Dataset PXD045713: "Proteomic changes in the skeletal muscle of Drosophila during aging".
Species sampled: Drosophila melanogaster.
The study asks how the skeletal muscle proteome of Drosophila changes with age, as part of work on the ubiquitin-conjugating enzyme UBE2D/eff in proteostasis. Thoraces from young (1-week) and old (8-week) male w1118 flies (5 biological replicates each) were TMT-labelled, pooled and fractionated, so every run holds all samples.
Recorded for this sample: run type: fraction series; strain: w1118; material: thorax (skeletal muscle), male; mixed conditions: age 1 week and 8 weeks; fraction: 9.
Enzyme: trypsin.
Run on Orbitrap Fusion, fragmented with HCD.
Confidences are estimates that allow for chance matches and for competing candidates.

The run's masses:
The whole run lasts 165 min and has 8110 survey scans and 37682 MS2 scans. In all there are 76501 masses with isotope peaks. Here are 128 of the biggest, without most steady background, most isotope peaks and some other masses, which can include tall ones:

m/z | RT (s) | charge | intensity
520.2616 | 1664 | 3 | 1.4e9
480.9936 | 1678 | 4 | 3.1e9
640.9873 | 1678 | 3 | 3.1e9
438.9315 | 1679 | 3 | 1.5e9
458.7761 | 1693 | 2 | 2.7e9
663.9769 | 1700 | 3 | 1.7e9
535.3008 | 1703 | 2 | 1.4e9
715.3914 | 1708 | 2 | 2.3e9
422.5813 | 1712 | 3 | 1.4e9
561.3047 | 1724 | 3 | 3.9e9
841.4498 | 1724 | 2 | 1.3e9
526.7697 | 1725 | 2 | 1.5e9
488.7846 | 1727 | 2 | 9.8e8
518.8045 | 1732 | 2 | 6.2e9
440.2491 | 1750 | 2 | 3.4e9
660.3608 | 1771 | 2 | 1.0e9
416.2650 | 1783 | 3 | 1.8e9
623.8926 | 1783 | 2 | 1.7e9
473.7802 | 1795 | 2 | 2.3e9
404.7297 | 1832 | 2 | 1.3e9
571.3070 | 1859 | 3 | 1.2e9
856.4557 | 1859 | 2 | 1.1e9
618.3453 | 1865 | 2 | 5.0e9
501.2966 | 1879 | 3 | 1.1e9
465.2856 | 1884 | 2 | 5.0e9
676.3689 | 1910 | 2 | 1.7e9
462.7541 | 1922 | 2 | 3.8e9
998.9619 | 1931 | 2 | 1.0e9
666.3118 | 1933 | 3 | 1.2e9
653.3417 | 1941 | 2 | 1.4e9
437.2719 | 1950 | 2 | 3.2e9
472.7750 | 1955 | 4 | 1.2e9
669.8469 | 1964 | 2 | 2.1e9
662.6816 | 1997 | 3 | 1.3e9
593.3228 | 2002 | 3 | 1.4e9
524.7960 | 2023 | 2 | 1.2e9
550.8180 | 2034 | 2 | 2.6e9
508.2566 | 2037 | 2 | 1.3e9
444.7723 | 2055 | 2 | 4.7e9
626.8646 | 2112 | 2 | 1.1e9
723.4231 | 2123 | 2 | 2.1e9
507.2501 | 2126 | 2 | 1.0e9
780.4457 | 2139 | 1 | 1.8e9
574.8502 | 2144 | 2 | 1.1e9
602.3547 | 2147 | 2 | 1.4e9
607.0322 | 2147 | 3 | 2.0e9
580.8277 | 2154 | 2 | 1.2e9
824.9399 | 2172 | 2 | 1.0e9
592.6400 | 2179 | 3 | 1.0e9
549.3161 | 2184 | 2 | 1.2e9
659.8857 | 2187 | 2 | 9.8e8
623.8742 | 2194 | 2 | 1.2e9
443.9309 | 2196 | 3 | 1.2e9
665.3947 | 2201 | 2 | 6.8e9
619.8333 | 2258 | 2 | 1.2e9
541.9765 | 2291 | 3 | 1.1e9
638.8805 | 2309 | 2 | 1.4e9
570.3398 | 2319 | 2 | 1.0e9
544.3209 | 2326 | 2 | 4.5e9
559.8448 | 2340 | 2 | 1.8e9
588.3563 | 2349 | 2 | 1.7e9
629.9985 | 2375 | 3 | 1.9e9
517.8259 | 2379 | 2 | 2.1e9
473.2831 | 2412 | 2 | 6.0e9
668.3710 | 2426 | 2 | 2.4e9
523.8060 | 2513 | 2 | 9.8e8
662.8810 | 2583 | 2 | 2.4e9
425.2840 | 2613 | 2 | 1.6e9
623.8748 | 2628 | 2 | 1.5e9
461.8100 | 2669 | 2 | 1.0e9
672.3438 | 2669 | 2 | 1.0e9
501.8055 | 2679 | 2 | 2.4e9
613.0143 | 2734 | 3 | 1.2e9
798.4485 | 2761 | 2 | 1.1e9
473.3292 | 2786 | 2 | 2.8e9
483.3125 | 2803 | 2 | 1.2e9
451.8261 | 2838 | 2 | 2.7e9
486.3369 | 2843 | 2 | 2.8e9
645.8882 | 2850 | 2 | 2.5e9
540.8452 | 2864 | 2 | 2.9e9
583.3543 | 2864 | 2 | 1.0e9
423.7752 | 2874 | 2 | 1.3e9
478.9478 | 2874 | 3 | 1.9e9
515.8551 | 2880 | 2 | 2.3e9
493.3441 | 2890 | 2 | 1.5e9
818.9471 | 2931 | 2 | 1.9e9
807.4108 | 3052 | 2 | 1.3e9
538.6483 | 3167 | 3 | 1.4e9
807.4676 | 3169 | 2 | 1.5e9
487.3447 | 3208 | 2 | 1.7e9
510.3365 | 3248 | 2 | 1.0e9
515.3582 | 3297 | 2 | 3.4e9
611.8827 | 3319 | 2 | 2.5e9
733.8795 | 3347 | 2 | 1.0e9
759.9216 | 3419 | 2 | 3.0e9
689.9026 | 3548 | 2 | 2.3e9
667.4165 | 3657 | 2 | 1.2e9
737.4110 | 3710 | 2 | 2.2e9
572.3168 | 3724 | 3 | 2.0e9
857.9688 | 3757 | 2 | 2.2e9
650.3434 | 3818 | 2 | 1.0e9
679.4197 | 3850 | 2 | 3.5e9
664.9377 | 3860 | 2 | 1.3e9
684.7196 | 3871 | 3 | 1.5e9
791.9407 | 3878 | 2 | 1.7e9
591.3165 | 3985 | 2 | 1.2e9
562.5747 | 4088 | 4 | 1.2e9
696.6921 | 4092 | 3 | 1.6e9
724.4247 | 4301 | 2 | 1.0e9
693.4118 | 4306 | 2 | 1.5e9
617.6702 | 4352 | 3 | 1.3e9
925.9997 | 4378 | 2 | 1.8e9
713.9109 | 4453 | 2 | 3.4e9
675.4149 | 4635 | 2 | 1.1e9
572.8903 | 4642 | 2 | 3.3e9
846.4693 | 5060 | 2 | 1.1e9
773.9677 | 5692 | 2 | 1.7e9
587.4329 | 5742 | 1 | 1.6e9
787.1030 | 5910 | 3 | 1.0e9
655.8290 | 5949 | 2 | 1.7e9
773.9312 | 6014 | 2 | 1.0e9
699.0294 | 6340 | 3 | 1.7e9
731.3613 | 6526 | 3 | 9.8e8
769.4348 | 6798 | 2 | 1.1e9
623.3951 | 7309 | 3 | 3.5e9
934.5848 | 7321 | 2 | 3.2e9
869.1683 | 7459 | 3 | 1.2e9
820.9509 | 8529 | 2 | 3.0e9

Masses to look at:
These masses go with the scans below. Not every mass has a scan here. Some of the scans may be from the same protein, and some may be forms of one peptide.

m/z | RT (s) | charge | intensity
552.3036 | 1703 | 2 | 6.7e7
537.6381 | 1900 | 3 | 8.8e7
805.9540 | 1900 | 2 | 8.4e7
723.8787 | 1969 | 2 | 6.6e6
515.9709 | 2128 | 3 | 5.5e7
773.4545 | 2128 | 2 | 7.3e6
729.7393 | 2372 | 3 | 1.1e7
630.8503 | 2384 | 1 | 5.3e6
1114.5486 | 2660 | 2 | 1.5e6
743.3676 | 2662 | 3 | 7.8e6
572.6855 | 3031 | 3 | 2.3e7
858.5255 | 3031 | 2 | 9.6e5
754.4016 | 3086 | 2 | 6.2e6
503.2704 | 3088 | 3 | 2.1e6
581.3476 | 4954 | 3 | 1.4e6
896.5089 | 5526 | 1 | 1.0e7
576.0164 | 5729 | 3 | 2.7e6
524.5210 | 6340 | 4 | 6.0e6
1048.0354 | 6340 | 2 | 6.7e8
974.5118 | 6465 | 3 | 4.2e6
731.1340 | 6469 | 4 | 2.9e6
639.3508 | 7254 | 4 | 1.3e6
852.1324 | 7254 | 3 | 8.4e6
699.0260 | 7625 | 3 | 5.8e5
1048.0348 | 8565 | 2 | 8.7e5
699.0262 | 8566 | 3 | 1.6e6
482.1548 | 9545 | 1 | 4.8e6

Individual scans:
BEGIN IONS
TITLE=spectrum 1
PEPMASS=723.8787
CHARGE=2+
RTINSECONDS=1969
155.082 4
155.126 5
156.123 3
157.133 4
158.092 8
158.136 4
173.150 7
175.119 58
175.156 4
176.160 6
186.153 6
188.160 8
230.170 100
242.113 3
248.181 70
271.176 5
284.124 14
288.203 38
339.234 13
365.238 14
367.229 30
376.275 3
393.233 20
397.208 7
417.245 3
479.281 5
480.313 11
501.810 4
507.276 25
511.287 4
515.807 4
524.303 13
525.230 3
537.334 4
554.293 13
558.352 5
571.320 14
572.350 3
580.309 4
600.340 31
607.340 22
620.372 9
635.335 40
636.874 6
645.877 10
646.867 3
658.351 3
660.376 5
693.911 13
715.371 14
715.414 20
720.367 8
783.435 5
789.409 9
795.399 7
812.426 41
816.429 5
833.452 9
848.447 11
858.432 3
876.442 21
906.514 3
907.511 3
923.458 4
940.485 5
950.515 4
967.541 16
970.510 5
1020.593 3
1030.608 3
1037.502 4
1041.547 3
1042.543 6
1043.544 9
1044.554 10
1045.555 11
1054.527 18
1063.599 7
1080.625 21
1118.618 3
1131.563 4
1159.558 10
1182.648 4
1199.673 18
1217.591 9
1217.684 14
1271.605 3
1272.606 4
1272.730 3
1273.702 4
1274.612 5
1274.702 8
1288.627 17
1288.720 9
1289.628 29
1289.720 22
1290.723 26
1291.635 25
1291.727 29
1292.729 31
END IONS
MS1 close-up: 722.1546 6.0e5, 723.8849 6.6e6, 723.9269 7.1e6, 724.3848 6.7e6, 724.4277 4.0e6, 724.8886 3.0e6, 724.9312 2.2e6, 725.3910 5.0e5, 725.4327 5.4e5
Peptide call: [+229.1629]-YNQPGSPGELR
Confidence in the match: confident, 99%
Next best: none
Assignments: 175.119: y1 | 288.203: y2 | 417.245: y3 | 571.320: y5 | 658.351: y6 | 715.371: y7 | 812.426: y8 | 940.485: y9 | 1054.527: y10 | 393.233: b1 | 507.276: b2 | 635.335: b3 | 789.409: b5 | 876.442: b6 | 1159.558: b9 | 158.092: y1-NH3 | 271.176: y2-NH3 | 554.293: y5-NH3 | 795.399: y8-NH3 | 923.458: y9-NH3 | 1037.502: y10-NH3 | 858.432: b6-H2O | 365.238: a1 | 479.281: a2 | 607.340: a3 | 848.447: a6 | 1131.563: a9 | 242.113: internal-PGS | 284.124: internal-PGE | 397.208: internal-PGEL | 525.230: internal-PGSPGE | 230.170: intact tag

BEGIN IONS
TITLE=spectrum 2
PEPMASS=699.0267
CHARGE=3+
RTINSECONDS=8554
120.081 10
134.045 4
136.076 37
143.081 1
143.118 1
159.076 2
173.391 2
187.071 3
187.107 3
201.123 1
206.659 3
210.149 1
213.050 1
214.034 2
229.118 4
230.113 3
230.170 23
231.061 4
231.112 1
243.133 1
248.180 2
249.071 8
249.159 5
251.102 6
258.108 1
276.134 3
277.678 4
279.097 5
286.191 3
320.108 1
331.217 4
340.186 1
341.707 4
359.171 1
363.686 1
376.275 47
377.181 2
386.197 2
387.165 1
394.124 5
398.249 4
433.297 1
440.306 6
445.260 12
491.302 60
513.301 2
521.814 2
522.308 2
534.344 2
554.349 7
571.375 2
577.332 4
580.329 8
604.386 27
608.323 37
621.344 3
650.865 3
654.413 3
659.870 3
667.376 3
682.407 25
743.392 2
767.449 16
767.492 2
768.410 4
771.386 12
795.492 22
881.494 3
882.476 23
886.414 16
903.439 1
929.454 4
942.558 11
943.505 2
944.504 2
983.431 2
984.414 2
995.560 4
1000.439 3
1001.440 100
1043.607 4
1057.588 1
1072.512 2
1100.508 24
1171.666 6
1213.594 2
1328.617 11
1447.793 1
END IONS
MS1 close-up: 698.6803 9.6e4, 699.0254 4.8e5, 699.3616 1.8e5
Peptide call: [+229.1629]-TNYYDDVIDYIDK[+229.1629]
Confidence in the match: confident, 99%
Next best: none
Assignments: 376.275: y1 | 491.302: y2 | 604.386: y3 | 767.449: y4 | 882.476: y5 | 995.560: y6 | 331.217: b1 | 445.260: b2 | 608.323: b3 | 771.386: b4 | 886.414: b5 | 1001.440: b6 | 1100.508: b7 | 1213.594: b8 | 1328.617: b9 | 983.431: b6-H2O | 984.414: b6-NH3 | 580.329: a3 | 743.392: a4 | 1072.512: a7 | 201.123: internal-ID-CO | 229.118: internal-ID | 231.061: internal-DD | 251.102: internal-YD-CO | 279.097: internal-YD | 394.124: internal-YDD | 136.076: immonium Y | 230.170: intact tag

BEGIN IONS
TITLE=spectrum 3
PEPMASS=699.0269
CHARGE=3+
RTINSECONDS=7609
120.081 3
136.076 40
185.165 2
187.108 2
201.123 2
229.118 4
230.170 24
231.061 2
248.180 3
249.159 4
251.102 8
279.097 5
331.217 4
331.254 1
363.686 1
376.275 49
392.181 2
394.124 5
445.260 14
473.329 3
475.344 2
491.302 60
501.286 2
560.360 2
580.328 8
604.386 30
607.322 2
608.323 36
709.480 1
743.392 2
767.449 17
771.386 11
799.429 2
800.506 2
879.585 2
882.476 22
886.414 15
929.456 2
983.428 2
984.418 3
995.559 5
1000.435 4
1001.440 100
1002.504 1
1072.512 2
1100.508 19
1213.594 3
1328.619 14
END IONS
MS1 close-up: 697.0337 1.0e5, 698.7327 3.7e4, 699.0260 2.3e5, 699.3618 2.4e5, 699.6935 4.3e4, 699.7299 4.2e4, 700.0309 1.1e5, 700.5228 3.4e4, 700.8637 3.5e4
The same precursor as scan 2, but 16 min earlier. Recurring here: scan 2's b8, b9, y1, y2, y3, y4, y5 and y6.
Peptide call: [+229.1629]-TNYYDDVIDYIDK[+229.1629]
Confidence in the match: confident, 99%
Next best: none
Assignments: 376.275: y1 | 491.302: y2 | 604.386: y3 | 767.449: y4 | 882.476: y5 | 995.559: y6 | 331.217: b1 | 445.260: b2 | 608.323: b3 | 771.386: b4 | 886.414: b5 | 1001.440: b6 | 1100.508: b7 | 1213.594: b8 | 1328.619: b9 | 983.428: b6-H2O | 984.418: b6-NH3 | 580.328: a3 | 743.392: a4 | 1072.512: a7 | 201.123: internal-ID-CO | 229.118: internal-ID | 231.061: internal-DD | 251.102: internal-YD-CO | 279.097: internal-YD | 392.181: internal-IDY | 394.124: internal-YDD | 136.076: immonium Y | 230.170: intact tag

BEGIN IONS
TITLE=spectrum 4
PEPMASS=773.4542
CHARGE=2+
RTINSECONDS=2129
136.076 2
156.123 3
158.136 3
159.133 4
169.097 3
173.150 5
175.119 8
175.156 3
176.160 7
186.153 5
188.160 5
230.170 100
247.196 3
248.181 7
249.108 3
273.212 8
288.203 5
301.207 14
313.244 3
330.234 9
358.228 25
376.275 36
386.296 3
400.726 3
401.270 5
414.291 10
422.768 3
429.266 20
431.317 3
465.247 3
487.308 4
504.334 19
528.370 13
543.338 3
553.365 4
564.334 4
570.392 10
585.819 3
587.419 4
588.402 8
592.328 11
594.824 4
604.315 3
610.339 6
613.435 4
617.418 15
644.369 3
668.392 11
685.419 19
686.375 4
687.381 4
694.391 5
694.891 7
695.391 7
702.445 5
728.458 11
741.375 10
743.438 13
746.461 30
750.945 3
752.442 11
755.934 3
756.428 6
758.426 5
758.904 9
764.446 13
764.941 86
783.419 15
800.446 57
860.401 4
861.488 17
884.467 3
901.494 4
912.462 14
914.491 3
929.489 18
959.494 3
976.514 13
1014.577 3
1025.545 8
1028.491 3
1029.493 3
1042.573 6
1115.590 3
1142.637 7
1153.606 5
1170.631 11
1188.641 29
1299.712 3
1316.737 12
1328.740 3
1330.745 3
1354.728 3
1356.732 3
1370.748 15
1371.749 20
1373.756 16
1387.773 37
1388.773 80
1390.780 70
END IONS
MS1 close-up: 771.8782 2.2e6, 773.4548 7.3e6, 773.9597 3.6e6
Peptide call: [+229.1629]-ALRDDEIQK[+229.1629]
Confidence in the match: confident, 99%
Next best: none
Assignments: 376.275: y1 | 504.334: y2 | 617.418: y3 | 746.461: y4 | 861.488: y5 | 976.514: y6 | 301.207: b1 | 414.291: b2 | 570.392: b3 | 685.419: b4 | 800.446: b5 | 400.726: b5^2 | 929.489: b6 | 465.247: b6^2 | 1042.573: b7 | 1170.631: b8 | 585.819: b8^2 | 487.308: y2-NH3 | 959.494: y6-NH3 | 1115.590: y7-NH3 | 553.365: b3-NH3 | 668.392: b4-NH3 | 783.419: b5-NH3 | 912.462: b6-NH3 | 1025.545: b7-NH3 | 1153.606: b8-NH3 | 273.212: a1 | 386.296: a2 | 901.494: a6 | 1014.577: a7 | 1142.637: a8 | 764.446: precursor-H2O^2 | 764.941: precursor-NH3^2 | 230.170: intact tag

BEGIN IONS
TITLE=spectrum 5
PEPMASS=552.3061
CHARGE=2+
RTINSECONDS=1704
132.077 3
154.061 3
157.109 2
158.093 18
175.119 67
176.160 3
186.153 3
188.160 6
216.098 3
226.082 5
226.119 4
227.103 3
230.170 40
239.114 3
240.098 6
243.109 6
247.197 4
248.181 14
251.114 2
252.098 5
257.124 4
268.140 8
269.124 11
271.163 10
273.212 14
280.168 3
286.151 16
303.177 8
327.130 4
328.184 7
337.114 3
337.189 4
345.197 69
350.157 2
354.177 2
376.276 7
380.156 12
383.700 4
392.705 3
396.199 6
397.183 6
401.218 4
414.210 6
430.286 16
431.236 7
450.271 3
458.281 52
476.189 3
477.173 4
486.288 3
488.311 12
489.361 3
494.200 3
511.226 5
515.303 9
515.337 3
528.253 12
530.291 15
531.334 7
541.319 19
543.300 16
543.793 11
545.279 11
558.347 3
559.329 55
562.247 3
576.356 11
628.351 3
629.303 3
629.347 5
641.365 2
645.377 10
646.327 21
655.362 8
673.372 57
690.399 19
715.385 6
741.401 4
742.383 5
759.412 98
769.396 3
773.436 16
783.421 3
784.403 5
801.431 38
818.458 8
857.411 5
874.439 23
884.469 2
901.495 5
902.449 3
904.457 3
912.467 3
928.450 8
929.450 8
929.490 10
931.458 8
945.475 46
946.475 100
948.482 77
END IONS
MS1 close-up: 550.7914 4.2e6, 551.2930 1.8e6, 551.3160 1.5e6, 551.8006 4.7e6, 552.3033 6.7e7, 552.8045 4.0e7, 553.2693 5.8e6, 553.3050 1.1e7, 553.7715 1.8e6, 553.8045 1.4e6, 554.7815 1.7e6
Peptide call: [+229.1629]-DLTNQQR
Confidence in the match: confident, 99%
Next best: none
Assignments: 175.119: y1 | 303.177: y2 | 431.236: y3 | 545.279: y4 | 646.327: y5 | 759.412: y6 | 345.197: b1 | 458.281: b2 | 559.329: b3 | 673.372: b4 | 801.431: b5 | 929.490: b6 | 157.109: y1-H2O | 158.093: y1-NH3 | 286.151: y2-NH3 | 414.210: y3-NH3 | 528.253: y4-NH3 | 629.303: y5-NH3 | 741.401: y6-H2O | 742.383: y6-NH3 | 541.319: b3-H2O | 655.362: b4-H2O | 783.421: b5-H2O | 784.403: b5-NH3 | 912.467: b6-NH3 | 430.286: a2 | 531.334: a3 | 645.377: a4 | 773.436: a5 | 901.495: a6 | 543.300: precursor-H2O^2 | 543.793: precursor-NH3^2 | 216.098: internal-TN | 243.109: internal-NQ | 257.124: internal-QQ | 230.170: intact tag

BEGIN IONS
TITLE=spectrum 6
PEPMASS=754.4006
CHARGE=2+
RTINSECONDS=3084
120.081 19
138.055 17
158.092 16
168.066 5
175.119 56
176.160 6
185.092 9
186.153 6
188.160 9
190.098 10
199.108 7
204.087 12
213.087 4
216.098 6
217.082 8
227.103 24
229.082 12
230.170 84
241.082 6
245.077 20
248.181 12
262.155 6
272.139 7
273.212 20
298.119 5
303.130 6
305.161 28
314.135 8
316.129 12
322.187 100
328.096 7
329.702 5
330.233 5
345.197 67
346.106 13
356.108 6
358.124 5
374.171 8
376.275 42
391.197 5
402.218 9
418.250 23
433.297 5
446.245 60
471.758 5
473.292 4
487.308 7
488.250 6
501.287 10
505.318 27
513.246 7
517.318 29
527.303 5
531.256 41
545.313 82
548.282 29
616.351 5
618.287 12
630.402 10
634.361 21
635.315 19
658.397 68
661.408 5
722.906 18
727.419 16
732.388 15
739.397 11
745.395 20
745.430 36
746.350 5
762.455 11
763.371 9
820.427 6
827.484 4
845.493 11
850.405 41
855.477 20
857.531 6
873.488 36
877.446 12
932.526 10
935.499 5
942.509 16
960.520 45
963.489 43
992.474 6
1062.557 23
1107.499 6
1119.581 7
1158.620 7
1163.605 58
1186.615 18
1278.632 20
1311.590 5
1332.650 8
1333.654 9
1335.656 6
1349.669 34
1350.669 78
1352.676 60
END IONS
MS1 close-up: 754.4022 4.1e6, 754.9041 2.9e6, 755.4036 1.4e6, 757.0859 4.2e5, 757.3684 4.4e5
Peptide call: [+229.1629]-DTVLSQSPEFR
Confidence in the match: confident, 99%
Next best: none
Assignments: 175.119: y1 | 322.187: y2 | 548.282: y4 | 635.315: y5 | 763.371: y6 | 850.405: y7 | 963.489: y8 | 1062.557: y9 | 1163.605: y10 | 345.197: b1 | 446.245: b2 | 545.313: b3 | 658.397: b4 | 745.430: b5 | 873.488: b6 | 960.520: b7 | 1186.615: b9 | 158.092: y1-NH3 | 305.161: y2-NH3 | 531.256: y4-NH3 | 618.287: y5-NH3 | 746.350: y6-NH3 | 527.303: b3-H2O | 727.419: b5-H2O | 855.477: b6-H2O | 942.509: b7-H2O | 418.250: a2 | 517.318: a3 | 630.402: a4 | 845.493: a6 | 932.526: a7 | 1158.620: a9 | 745.395: precursor-H2O^2 | 185.092: internal-SP | 199.108: internal-PE-CO | 216.098: internal-SQ | 227.103: internal-PE | 303.130: internal-SQS | 314.135: internal-SPE | 374.171: internal-PEF | 120.081: immonium F | 230.170: intact tag

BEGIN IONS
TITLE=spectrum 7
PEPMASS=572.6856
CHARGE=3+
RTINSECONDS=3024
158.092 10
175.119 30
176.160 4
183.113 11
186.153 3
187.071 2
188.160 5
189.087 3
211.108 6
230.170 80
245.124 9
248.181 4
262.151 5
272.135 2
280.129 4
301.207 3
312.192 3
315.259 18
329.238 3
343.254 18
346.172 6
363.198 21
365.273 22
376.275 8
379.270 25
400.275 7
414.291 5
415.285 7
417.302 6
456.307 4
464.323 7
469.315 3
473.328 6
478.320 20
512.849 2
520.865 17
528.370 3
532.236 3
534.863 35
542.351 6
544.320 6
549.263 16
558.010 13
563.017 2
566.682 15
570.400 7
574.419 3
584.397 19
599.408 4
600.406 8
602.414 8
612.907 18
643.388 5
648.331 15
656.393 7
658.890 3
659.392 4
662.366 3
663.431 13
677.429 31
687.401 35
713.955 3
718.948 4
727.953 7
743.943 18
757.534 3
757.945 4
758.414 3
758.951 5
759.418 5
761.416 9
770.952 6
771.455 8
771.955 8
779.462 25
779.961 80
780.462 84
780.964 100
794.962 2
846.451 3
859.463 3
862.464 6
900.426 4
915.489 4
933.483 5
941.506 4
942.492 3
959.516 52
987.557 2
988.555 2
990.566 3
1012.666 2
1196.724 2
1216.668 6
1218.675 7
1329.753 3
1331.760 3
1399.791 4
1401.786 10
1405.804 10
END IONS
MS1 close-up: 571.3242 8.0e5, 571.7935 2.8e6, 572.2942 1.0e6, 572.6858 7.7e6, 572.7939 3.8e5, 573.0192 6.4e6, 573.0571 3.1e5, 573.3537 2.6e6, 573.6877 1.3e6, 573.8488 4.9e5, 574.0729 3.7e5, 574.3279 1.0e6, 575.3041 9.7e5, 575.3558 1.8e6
Peptide call: [+229.1629]-IGK[+229.1629]PTLVGETSR
Confidence in the match: confident, 99%
Next best: none
Assignments: 175.119: y1 | 262.151: y2 | 363.198: y3 | 549.263: y5 | 648.331: y6 | 761.416: y7 | 862.464: y8 | 959.516: y9 | 658.890: y10^2 | 687.401: y11^2 | 343.254: b1 | 400.275: b2 | 757.534: b3 | 379.270: b3^2 | 478.320: b5^2 | 534.863: b6^2 | 584.397: b7^2 | 612.907: b8^2 | 677.429: b9^2 | 727.953: b10^2 | 158.092: y1-NH3 | 245.124: y2-NH3 | 346.172: y3-NH3 | 532.236: y5-NH3 | 941.506: y9-H2O | 942.492: y9-NH3 | 469.315: b5-H2O^2 | 718.948: b10-H2O^2 | 315.259: a1 | 566.682: precursor-H2O^3 | 312.192: internal-PTL | 230.170: intact tag | 659.392: y10^2 isotope

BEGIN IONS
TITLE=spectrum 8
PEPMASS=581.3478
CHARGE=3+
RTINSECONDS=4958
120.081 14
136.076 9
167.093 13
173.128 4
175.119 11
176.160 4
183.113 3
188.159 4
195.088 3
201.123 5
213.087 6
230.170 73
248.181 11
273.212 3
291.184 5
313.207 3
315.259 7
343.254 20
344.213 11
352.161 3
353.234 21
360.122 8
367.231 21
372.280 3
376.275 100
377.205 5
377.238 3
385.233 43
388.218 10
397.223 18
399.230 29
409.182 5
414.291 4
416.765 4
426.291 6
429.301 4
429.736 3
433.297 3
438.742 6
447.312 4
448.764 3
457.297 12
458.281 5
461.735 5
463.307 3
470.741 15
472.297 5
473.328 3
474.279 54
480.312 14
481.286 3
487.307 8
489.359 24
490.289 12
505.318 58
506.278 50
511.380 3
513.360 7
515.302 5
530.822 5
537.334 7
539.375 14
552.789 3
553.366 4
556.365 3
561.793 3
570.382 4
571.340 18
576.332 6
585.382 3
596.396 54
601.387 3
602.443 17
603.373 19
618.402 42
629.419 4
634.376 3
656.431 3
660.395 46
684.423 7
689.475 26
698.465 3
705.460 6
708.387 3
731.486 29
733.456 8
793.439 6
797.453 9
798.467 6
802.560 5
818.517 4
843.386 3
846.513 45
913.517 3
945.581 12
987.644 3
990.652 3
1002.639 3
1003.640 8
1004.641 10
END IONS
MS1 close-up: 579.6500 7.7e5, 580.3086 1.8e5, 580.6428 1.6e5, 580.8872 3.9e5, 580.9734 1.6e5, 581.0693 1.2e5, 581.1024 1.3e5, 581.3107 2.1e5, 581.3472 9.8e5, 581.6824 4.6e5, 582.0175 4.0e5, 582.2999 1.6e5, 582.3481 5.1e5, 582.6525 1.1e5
Peptide call: [+229.1629]-M[+15.9949]LLGHVDLIEK[+229.1629]
Confidence in the match: confident, 99%
Next best: none
Assignments: 376.275: y1 | 505.318: y2 | 618.402: y3 | 731.486: y4 | 846.513: y5 | 945.581: y6 | 377.205: b1 | 490.289: b2 | 603.373: b3 | 660.395: b4 | 797.453: b5 | 399.230: b5^2 | 448.764: b6^2 | 506.278: b7^2 | 487.307: y2-H2O | 426.291: b2-CH4SO | 539.375: b3-CH4SO | 596.396: b4-CH4SO | 733.456: b5-CH4SO | 352.161: internal-HVD | 409.182: internal-GHVD | 230.170: intact tag

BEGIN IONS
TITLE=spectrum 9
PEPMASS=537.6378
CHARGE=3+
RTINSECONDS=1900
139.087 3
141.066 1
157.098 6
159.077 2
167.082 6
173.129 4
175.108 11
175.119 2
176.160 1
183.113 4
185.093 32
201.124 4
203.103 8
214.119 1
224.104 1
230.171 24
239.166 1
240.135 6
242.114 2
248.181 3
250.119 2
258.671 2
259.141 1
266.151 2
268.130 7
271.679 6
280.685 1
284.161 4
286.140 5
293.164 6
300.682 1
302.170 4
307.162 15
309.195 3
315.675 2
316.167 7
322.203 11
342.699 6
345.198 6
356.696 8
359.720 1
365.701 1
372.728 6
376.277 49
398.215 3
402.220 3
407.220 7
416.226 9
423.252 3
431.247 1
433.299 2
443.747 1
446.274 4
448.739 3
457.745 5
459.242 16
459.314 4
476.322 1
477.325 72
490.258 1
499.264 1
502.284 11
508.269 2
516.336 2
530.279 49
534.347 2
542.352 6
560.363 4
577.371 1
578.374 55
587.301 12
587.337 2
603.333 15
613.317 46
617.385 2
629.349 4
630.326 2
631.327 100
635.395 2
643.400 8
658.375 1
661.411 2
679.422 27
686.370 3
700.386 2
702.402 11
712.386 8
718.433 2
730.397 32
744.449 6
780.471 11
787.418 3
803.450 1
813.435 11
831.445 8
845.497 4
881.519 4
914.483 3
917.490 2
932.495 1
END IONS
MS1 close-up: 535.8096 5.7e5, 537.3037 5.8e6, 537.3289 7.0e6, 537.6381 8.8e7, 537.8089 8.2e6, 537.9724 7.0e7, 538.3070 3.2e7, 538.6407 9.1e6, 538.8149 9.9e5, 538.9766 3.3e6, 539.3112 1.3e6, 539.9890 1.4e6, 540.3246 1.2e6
Peptide call: [+229.1629]-DGGATVTTTTTK[+229.1629]
Confidence in the match: confident, 99%
Next best: none
Assignments: 376.277: y1 | 477.325: y2 | 239.166: y2^2 | 578.374: y3 | 679.422: y4 | 780.471: y5 | 881.519: y6 | 345.198: b1 | 402.220: b2 | 459.242: b3 | 530.279: b4 | 631.327: b5 | 730.397: b6 | 831.445: b7 | 932.495: b8 | 459.314: y2-H2O | 560.363: y3-H2O | 280.685: y3-H2O^2 | 661.411: y4-H2O | 613.317: b5-H2O | 712.386: b6-H2O | 813.435: b7-H2O | 914.483: b8-H2O | 431.247: a3 | 502.284: a4 | 603.333: a5 | 702.402: a6 | 803.450: a7 | 173.129: internal-TV-CO | 175.108: internal-TT-CO | 183.113: internal-TV-H2O | 185.093: internal-TT-H2O | 201.124: internal-TV | 203.103: internal-TT | 284.161: internal-TVT-H2O | 302.170: internal-TVT | 230.171: intact tag

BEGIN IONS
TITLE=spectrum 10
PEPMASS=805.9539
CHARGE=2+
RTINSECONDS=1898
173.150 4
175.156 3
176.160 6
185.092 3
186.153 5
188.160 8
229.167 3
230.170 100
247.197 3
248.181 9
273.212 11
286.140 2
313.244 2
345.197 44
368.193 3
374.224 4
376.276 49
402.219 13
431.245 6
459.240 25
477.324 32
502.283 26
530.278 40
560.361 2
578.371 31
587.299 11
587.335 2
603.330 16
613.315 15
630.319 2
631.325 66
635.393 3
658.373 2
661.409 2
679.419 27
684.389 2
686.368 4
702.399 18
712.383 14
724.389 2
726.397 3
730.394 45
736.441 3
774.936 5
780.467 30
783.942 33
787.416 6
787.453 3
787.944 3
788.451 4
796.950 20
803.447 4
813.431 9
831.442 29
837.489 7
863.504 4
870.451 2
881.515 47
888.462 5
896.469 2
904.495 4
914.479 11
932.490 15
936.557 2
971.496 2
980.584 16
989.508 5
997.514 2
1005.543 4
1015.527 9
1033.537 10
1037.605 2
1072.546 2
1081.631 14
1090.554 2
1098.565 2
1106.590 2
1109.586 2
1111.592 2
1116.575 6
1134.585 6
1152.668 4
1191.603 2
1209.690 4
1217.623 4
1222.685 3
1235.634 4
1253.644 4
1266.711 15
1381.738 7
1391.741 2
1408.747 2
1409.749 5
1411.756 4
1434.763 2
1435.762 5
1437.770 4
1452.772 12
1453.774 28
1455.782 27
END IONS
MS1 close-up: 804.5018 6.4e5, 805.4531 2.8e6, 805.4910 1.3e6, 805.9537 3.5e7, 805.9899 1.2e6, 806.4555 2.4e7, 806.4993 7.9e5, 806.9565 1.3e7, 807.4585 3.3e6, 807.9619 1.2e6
The same neutral mass as scan 9, in a different charge state and at about the same time. Recurring here: scan 9's b7, b8, y1, y2, y3, y4, y5 and y6.
Peptide call: [+229.1629]-DGGATVTTTTTK[+229.1629]
Confidence in the match: confident, 99%
Next best: none
Assignments: 376.276: y1 | 477.324: y2 | 578.371: y3 | 679.419: y4 | 780.467: y5 | 881.515: y6 | 980.584: y7 | 1081.631: y8 | 1152.668: y9 | 1209.690: y10 | 1266.711: y11 | 345.197: b1 | 402.219: b2 | 459.240: b3 | 530.278: b4 | 631.325: b5 | 730.394: b6 | 831.442: b7 | 932.490: b8 | 1033.537: b9 | 1134.585: b10 | 1235.634: b11 | 560.361: y3-H2O | 661.409: y4-H2O | 863.504: y6-H2O | 613.315: b5-H2O | 712.383: b6-H2O | 813.431: b7-H2O | 914.479: b8-H2O | 1015.527: b9-H2O | 1116.575: b10-H2O | 1217.623: b11-H2O | 374.224: a2 | 431.245: a3 | 502.283: a4 | 603.330: a5 | 702.399: a6 | 803.447: a7 | 904.495: a8 | 1005.543: a9 | 1106.590: a10 | 796.950: precursor-H2O^2 | 230.170: intact tag

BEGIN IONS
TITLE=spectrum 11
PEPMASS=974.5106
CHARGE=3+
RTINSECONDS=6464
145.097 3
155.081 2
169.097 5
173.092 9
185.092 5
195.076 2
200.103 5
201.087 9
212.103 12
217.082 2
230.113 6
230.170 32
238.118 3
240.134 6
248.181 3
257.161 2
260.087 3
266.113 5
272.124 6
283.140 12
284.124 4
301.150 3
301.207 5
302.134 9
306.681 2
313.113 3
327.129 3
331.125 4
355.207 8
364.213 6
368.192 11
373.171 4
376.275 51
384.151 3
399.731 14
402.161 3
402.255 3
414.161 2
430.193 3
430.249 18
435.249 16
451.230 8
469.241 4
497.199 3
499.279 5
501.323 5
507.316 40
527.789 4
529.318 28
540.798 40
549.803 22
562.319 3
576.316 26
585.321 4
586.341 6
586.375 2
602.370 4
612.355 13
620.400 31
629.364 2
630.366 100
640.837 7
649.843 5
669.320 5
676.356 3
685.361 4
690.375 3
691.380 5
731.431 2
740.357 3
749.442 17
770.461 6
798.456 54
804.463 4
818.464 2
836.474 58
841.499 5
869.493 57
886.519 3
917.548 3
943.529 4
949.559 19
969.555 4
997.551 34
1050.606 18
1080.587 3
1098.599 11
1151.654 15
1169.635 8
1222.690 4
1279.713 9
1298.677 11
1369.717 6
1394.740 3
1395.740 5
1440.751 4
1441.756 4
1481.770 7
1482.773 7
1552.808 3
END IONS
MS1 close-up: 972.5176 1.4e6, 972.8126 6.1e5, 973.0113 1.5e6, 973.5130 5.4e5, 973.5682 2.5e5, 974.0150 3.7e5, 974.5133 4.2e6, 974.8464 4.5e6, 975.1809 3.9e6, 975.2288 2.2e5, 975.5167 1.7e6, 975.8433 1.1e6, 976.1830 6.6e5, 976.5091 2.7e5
Peptide call: [+229.1629]-AEVTPAAQTAEAASDGATTISELMK[+229.1629]
Confidence in the match: confident, 99%
Next best: none
Assignments: 376.275: y1 | 507.316: y2 | 620.400: y3 | 749.442: y4 | 836.474: y5 | 949.559: y6 | 1050.606: y7 | 1151.654: y8 | 1222.690: y9 | 1279.713: y10 | 1394.740: y11 | 1481.770: y12 | 1552.808: y13 | 301.207: b1 | 430.249: b2 | 529.318: b3 | 630.366: b4 | 798.456: b6 | 869.493: b7 | 997.551: b8 | 1098.599: b9 | 1169.635: b10 | 1298.677: b11 | 1369.717: b12 | 1440.751: b13 | 731.431: y4-H2O | 818.464: y5-H2O | 612.355: b4-H2O | 1080.587: b9-H2O | 402.255: a2 | 501.323: a3 | 602.370: a4 | 770.461: a6 | 841.499: a7 | 969.555: a8 | 145.097: internal-TA-CO | 155.081: internal-TA-H2O | 169.097: internal-PA | 173.092: internal-TA | 200.103: internal-AQ | 201.087: internal-AE | 212.103: internal-QT-H2O | 217.082: internal-SE | 230.113: internal-QT | 240.134: internal-PAA | 260.087: internal-SDG | 272.124: internal-AEA | 283.140: internal-AQT-H2O | 284.124: internal-TAE-H2O | 301.150: internal-AQT | 302.134: internal-TAE | 331.125: internal-ASDG | 368.192: internal-PAAQ | 373.171: internal-TAEA | 430.193: internal-QTAE | 469.241: internal-PAAQT | 230.170: intact tag | 1395.740: y11 isotope | 1441.756: b13 isotope | 1482.773: y12 isotope

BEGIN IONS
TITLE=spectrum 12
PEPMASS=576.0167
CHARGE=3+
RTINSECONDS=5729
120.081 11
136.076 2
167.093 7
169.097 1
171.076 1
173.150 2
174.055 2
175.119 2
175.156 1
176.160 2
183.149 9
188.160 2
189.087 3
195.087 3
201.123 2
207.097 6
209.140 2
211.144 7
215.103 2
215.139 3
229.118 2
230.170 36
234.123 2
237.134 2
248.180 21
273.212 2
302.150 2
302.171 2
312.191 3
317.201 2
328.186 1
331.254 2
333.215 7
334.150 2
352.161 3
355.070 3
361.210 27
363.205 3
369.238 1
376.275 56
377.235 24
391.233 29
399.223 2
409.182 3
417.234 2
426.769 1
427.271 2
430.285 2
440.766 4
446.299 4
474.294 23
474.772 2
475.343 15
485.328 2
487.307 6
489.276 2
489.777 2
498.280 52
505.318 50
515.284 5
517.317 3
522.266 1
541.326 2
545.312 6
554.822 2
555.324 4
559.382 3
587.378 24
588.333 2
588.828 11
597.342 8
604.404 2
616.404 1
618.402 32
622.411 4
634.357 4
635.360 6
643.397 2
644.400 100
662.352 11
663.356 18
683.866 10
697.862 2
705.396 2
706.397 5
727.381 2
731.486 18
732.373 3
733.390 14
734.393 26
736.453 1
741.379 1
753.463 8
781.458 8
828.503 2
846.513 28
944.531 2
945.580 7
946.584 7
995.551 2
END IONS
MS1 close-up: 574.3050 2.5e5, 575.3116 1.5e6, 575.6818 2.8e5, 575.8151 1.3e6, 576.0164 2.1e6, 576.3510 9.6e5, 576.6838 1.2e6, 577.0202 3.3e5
Compared with scan 8, this peptide measures about 15.99 Da lighter. Recurring here: that scan's y1, y2, y3, y4, y5 and y6. Moved by the same mass: that scan's b1 to 361.210, b2 to 474.294, b3 to 587.378, b4 to 644.400, b5 to 781.458.
Peptide call: [+229.1629]-MLLGHVDLIEK[+229.1629]
Confidence in the match: confident, 99%
Next best: none
Assignments: 376.275: y1 | 505.318: y2 | 618.402: y3 | 731.486: y4 | 846.513: y5 | 945.580: y6 | 361.210: b1 | 474.294: b2 | 587.378: b3 | 644.400: b4 | 781.458: b5 | 391.233: b5^2 | 440.766: b6^2 | 995.551: b7 | 498.280: b7^2 | 554.822: b8^2 | 487.307: y2-H2O | 828.503: y5-H2O | 489.276: b7-H2O^2 | 333.215: a1 | 446.299: a2 | 559.382: a3 | 616.404: a4 | 753.463: a5 | 167.093: internal-GH-CO | 195.087: internal-GH | 201.123: internal-DL-CO | 209.140: internal-HV-CO | 215.103: internal-VD | 229.118: internal-DL | 237.134: internal-HV | 328.186: internal-VDL | 352.161: internal-HVD | 409.182: internal-GHVD | 230.170: intact tag | 489.777: b7-H2O^2 isotope | 946.584: y6 isotope

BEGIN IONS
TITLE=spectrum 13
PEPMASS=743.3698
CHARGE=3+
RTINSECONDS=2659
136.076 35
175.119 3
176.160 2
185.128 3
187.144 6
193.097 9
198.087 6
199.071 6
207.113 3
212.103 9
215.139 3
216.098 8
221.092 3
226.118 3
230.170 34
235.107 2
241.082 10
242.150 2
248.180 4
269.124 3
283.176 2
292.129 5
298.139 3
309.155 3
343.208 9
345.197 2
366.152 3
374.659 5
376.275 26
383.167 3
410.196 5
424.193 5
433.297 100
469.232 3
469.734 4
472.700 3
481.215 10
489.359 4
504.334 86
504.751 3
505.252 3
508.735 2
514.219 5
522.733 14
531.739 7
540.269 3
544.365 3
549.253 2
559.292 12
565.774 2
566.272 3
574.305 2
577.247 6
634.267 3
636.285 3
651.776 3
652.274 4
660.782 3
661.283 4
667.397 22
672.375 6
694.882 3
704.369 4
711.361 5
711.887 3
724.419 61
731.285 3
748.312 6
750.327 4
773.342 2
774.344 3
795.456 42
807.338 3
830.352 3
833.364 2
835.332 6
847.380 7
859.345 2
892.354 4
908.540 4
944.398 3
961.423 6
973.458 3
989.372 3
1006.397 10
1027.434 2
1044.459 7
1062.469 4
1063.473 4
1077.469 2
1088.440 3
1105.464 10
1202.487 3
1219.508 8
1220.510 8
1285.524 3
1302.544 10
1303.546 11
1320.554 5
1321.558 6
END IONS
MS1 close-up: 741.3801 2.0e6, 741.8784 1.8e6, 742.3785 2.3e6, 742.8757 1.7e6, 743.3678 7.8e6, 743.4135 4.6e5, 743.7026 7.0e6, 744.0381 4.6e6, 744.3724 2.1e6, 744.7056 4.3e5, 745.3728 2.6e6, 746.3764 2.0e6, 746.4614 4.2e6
Peptide call: [+42.0106]-SEPNGNGHGNVNTLAGYAGK[+229.1629]
Confidence in the match: confident, 99%
Next best: none
Assignments: 376.275: y1 | 433.297: y2 | 504.334: y3 | 667.397: y4 | 724.419: y5 | 795.456: y6 | 908.540: y7 | 835.332: b8 | 892.354: b9 | 1006.397: b10 | 1105.464: b11 | 1219.508: b12 | 1320.554: b13 | 660.782: b13^2 | 241.082: b2-H2O | 989.372: b10-NH3 | 1088.440: b11-NH3 | 1202.487: b12-NH3 | 1302.544: b13-H2O | 651.776: b13-H2O^2 | 652.274: b13-NH3^2 | 807.338: a8 | 1077.469: a11 | 185.128: internal-LA | 187.144: internal-TL-CO | 193.097: internal-GY-CO | 198.087: internal-NT-H2O | 207.113: internal-YA-CO | 212.103: internal-PN | 215.139: internal-TL | 216.098: internal-NT | 221.092: internal-GY | 235.107: internal-YA | 242.150: internal-LAG | 269.124: internal-PNG | 292.129: internal-AGY | 366.152: internal-GNGH | 383.167: internal-PNGN | 577.247: internal-PNGNGH | 136.076: immonium Y | 230.170: intact tag | 661.283: b13^2 isotope | 1220.510: b12 isotope | 1303.546: b13-H2O isotope | 1321.558: b13 isotope

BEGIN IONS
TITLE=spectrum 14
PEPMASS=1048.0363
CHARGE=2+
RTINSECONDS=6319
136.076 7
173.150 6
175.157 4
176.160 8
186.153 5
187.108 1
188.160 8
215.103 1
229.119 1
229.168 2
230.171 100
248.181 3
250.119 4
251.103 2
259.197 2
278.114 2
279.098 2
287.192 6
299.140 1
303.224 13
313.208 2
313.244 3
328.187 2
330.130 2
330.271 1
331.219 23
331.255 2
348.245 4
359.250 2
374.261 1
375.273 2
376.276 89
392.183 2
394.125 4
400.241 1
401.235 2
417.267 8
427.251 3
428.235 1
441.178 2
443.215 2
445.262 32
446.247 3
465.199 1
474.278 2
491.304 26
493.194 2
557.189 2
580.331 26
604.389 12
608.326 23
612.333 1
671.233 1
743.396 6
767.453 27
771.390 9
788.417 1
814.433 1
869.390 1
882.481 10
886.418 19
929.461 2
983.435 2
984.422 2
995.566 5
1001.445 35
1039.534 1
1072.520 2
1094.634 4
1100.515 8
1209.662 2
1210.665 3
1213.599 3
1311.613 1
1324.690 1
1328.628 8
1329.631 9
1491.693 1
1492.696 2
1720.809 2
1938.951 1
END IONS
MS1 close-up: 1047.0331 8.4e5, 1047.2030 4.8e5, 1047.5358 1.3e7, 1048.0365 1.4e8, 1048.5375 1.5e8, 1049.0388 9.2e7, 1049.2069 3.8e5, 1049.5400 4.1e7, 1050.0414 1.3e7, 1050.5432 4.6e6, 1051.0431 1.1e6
Same neutral mass as scan 2, in a different charge state, but 37 min earlier. Recurring here: that scan's b8, b9, y1, y2, y3, y4, y5 and y6.
Peptide call: [+229.1629]-TNYYDDVIDYIDK[+229.1629]
Confidence in the match: confident, 99%
Next best: none
Assignments: 376.276: y1 | 491.304: y2 | 604.389: y3 | 767.453: y4 | 882.481: y5 | 995.566: y6 | 1094.634: y7 | 1209.662: y8 | 1324.690: y9 | 331.219: b1 | 445.262: b2 | 608.326: b3 | 771.390: b4 | 886.418: b5 | 1001.445: b6 | 1100.515: b7 | 1213.599: b8 | 1328.628: b9 | 1491.693: b10 | 359.250: y1-NH3 | 474.278: y2-NH3 | 427.251: b2-H2O | 428.235: b2-NH3 | 869.390: b5-NH3 | 983.435: b6-H2O | 984.422: b6-NH3 | 303.224: a1 | 417.267: a2 | 580.331: a3 | 743.396: a4 | 1072.520: a7 | 1039.534: precursor-NH3^2 | 187.108: internal-DV-CO | 215.103: internal-DV | 229.119: internal-ID | 250.119: internal-NY-CO | 251.103: internal-YD-CO | 278.114: internal-NY | 279.098: internal-YD | 328.187: internal-DVI | 330.130: internal-DDV | 392.183: internal-IDY | 394.125: internal-YDD | 441.178: internal-NYY | 443.215: internal-DDVI | 493.194: internal-YDDV | 557.189: internal-YYDD | 136.076: immonium Y | 230.171: intact tag | 1210.665: y8 isotope | 1329.631: b9 isotope | 1492.696: b10 isotope

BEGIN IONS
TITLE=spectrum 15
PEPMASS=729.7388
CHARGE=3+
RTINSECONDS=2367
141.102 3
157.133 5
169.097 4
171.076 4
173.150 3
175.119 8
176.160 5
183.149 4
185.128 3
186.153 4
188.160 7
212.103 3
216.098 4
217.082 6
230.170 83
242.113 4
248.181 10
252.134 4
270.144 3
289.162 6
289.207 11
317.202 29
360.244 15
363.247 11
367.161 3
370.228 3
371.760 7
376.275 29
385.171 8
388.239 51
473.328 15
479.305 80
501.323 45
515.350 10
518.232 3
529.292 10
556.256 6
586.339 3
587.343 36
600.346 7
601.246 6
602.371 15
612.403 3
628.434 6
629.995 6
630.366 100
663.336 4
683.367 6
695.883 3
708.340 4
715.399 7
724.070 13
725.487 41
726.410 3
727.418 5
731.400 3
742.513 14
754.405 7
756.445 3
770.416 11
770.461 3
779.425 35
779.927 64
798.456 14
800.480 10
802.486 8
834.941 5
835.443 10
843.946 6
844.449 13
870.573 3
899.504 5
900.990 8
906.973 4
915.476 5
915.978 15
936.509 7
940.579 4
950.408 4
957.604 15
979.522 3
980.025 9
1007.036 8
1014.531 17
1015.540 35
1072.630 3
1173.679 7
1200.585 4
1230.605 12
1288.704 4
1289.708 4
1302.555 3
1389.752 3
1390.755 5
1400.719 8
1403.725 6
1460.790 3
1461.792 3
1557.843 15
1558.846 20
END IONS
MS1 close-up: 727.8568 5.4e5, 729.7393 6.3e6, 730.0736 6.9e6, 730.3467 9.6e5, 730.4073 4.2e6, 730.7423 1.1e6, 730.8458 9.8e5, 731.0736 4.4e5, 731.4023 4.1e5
Peptide call: [+229.1629]-SAIEPATDTDSQPIRK[+229.1629]
Confidence in the match: confident, 99%
Next best: none
Assignments: 376.275: y1 | 742.513: y4 | 371.760: y4^2 | 870.573: y5 | 957.604: y6 | 479.305: y6^2 | 1072.630: y7 | 1173.679: y8 | 587.343: y8^2 | 1288.704: y9 | 1389.752: y10 | 1460.790: y11 | 1557.843: y12 | 779.425: y12^2 | 843.946: y13^2 | 317.202: b1 | 388.239: b2 | 501.323: b3 | 630.366: b4 | 727.418: b5 | 798.456: b6 | 899.504: b7 | 1014.531: b8 | 1230.605: b10 | 515.350: y2-NH3 | 628.434: y3-NH3 | 725.487: y4-NH3 | 363.247: y4-NH3^2 | 940.579: y6-NH3 | 770.416: y12-H2O^2 | 834.941: y13-H2O^2 | 370.228: b2-H2O | 289.207: a1 | 360.244: a2 | 473.328: a3 | 602.371: a4 | 770.461: a6 | 724.070: precursor-NH3^3 | 141.102: internal-PA-CO | 157.133: internal-AI-CO | 169.097: internal-PA | 185.128: internal-AI | 216.098: internal-SQ | 217.082: internal-TD | 252.134: internal-PAT-H2O | 270.144: internal-PAT | 385.171: internal-PATD | 601.246: internal-PATDTD | 230.170: intact tag | 779.927: y12^2 isotope | 1289.708: y9 isotope | 1390.755: y10 isotope | 1461.792: y11 isotope | 1558.846: y12 isotope

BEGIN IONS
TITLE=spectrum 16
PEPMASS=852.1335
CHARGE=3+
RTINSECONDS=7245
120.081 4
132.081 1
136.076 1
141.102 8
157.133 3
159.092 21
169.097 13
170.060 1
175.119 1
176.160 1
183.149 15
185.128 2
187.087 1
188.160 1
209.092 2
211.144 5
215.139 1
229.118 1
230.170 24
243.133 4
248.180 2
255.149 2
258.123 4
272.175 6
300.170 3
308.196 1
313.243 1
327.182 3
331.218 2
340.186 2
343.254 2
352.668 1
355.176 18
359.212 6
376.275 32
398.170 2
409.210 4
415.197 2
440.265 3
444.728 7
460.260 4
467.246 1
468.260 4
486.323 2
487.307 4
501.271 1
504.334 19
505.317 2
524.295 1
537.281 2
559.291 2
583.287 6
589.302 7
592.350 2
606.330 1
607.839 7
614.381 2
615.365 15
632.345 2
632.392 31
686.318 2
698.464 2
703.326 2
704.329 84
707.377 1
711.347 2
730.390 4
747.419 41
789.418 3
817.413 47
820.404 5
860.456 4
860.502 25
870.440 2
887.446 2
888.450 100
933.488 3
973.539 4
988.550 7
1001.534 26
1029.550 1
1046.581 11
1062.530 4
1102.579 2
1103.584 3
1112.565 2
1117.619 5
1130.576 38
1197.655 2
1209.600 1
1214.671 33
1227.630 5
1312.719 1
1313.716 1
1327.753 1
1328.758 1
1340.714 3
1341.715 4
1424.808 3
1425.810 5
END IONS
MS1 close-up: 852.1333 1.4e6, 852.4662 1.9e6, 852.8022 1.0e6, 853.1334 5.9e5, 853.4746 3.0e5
Peptide call: [+229.1629]-ETEDIAIEPIPAWLDQQK[+229.1629]
Confidence in the match: confident, 99%
Next best: none
Assignments: 376.275: y1 | 504.334: y2 | 632.392: y3 | 747.419: y4 | 860.502: y5 | 1046.581: y6 | 1117.619: y7 | 1214.671: y8 | 607.839: y8^2 | 1327.753: y9 | 1424.808: y10 | 359.212: b1 | 460.260: b2 | 589.302: b3 | 704.329: b4 | 817.413: b5 | 888.450: b6 | 1001.534: b7 | 1130.576: b8 | 1227.630: b9 | 1340.714: b10 | 486.323: y2-H2O | 487.307: y2-NH3 | 614.381: y3-H2O | 615.365: y3-NH3 | 730.390: y4-NH3 | 1029.550: y6-NH3 | 1197.655: y8-NH3 | 686.318: b4-H2O | 870.440: b6-H2O | 1112.565: b8-H2O | 331.218: a1 | 789.418: a5 | 860.456: a6 | 973.539: a7 | 1102.579: a8 | 1312.719: a10 | 141.102: internal-PA-CO | 157.133: internal-IA-CO | 169.097: internal-PA | 183.149: internal-PI-CO | 185.128: internal-IA | 211.144: internal-PI | 215.139: internal-IE-CO | 229.118: internal-DI | 243.133: internal-IE | 258.123: internal-AW | 272.175: internal-WL-CO | 300.170: internal-WL | 308.196: internal-PIP | 340.186: internal-IEP | 355.176: internal-PAW | 415.197: internal-WLD | 468.260: internal-IPAW | 583.287: internal-PAWLD | 711.347: internal-PAWLDQ | 159.092: immonium W | 230.170: intact tag | 1103.584: a8 isotope | 1313.716: a10 isotope | 1328.758: y9 isotope | 1341.715: b10 isotope | 1425.810: y10 isotope

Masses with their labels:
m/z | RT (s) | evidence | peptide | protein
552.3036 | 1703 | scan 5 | [+229.1629]-DLTNQQR | Uncharacterized protein, isoform T (M9PDW8)
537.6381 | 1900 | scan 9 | [+229.1629]-DGGATVTTTTTK[+229.1629] | Uncharacterized protein, isoform T (M9PDW8)
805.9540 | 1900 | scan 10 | [+229.1629]-DGGATVTTTTTK[+229.1629] | Uncharacterized protein, isoform T (M9PDW8)
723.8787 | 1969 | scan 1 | [+229.1629]-YNQPGSPGELR | Uncharacterized protein, isoform T (M9PDW8)
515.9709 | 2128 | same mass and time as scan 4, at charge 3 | [+229.1629]-ALRDDEIQK[+229.1629] | IleRS
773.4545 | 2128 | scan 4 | [+229.1629]-ALRDDEIQK[+229.1629] | IleRS
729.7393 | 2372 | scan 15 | [+229.1629]-SAIEPATDTDSQPIRK[+229.1629] | Uncharacterized protein, isoform T (M9PDW8)
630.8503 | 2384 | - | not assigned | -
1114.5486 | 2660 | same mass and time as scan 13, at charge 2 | [+42.0106]-SEPNGNGHGNVNTLAGYAGK[+229.1629] | Uncharacterized protein, isoform T (M9PDW8)
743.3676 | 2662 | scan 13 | [+42.0106]-SEPNGNGHGNVNTLAGYAGK[+229.1629] | Uncharacterized protein, isoform T (M9PDW8)
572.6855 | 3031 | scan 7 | [+229.1629]-IGK[+229.1629]PTLVGETSR | bor
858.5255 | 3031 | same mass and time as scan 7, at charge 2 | [+229.1629]-IGK[+229.1629]PTLVGETSR | bor
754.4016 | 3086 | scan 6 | [+229.1629]-DTVLSQSPEFR | Ttc7
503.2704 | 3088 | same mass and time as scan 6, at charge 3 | [+229.1629]-DTVLSQSPEFR | Ttc7
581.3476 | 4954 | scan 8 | [+229.1629]-M[+15.9949]LLGHVDLIEK[+229.1629] | Polr2L
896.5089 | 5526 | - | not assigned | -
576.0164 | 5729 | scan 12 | [+229.1629]-MLLGHVDLIEK[+229.1629] | Polr2L
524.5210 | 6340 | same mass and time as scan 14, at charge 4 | [+229.1629]-TNYYDDVIDYIDK[+229.1629] | fln
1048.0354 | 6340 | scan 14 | [+229.1629]-TNYYDDVIDYIDK[+229.1629] | fln
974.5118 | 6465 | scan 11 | [+229.1629]-AEVTPAAQTAEAASDGATTISELMK[+229.1629] | GlnRS
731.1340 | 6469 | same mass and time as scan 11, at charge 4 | [+229.1629]-AEVTPAAQTAEAASDGATTISELMK[+229.1629] | GlnRS
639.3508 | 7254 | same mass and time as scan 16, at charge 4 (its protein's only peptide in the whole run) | [+229.1629]-ETEDIAIEPIPAWLDQQK[+229.1629] | Uncharacterized protein, isoform A (Q9VGJ6) (rests on one peptide)
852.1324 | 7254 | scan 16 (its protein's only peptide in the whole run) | [+229.1629]-ETEDIAIEPIPAWLDQQK[+229.1629] | Uncharacterized protein, isoform A (Q9VGJ6) (rests on one peptide)
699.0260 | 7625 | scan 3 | [+229.1629]-TNYYDDVIDYIDK[+229.1629] | fln
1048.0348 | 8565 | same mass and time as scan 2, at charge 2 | [+229.1629]-TNYYDDVIDYIDK[+229.1629] | fln
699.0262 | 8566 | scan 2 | [+229.1629]-TNYYDDVIDYIDK[+229.1629] | fln
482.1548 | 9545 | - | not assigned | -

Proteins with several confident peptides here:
- Scans 1, 5, 9, 10, 13 and 15: 5 peptides of Uncharacterized protein, isoform T (CG3950, M9PDW8). These scans cover residues 56-75, 921-936, 1194-1200, 4824-4834 and 4996-5007 of its 5182 residues.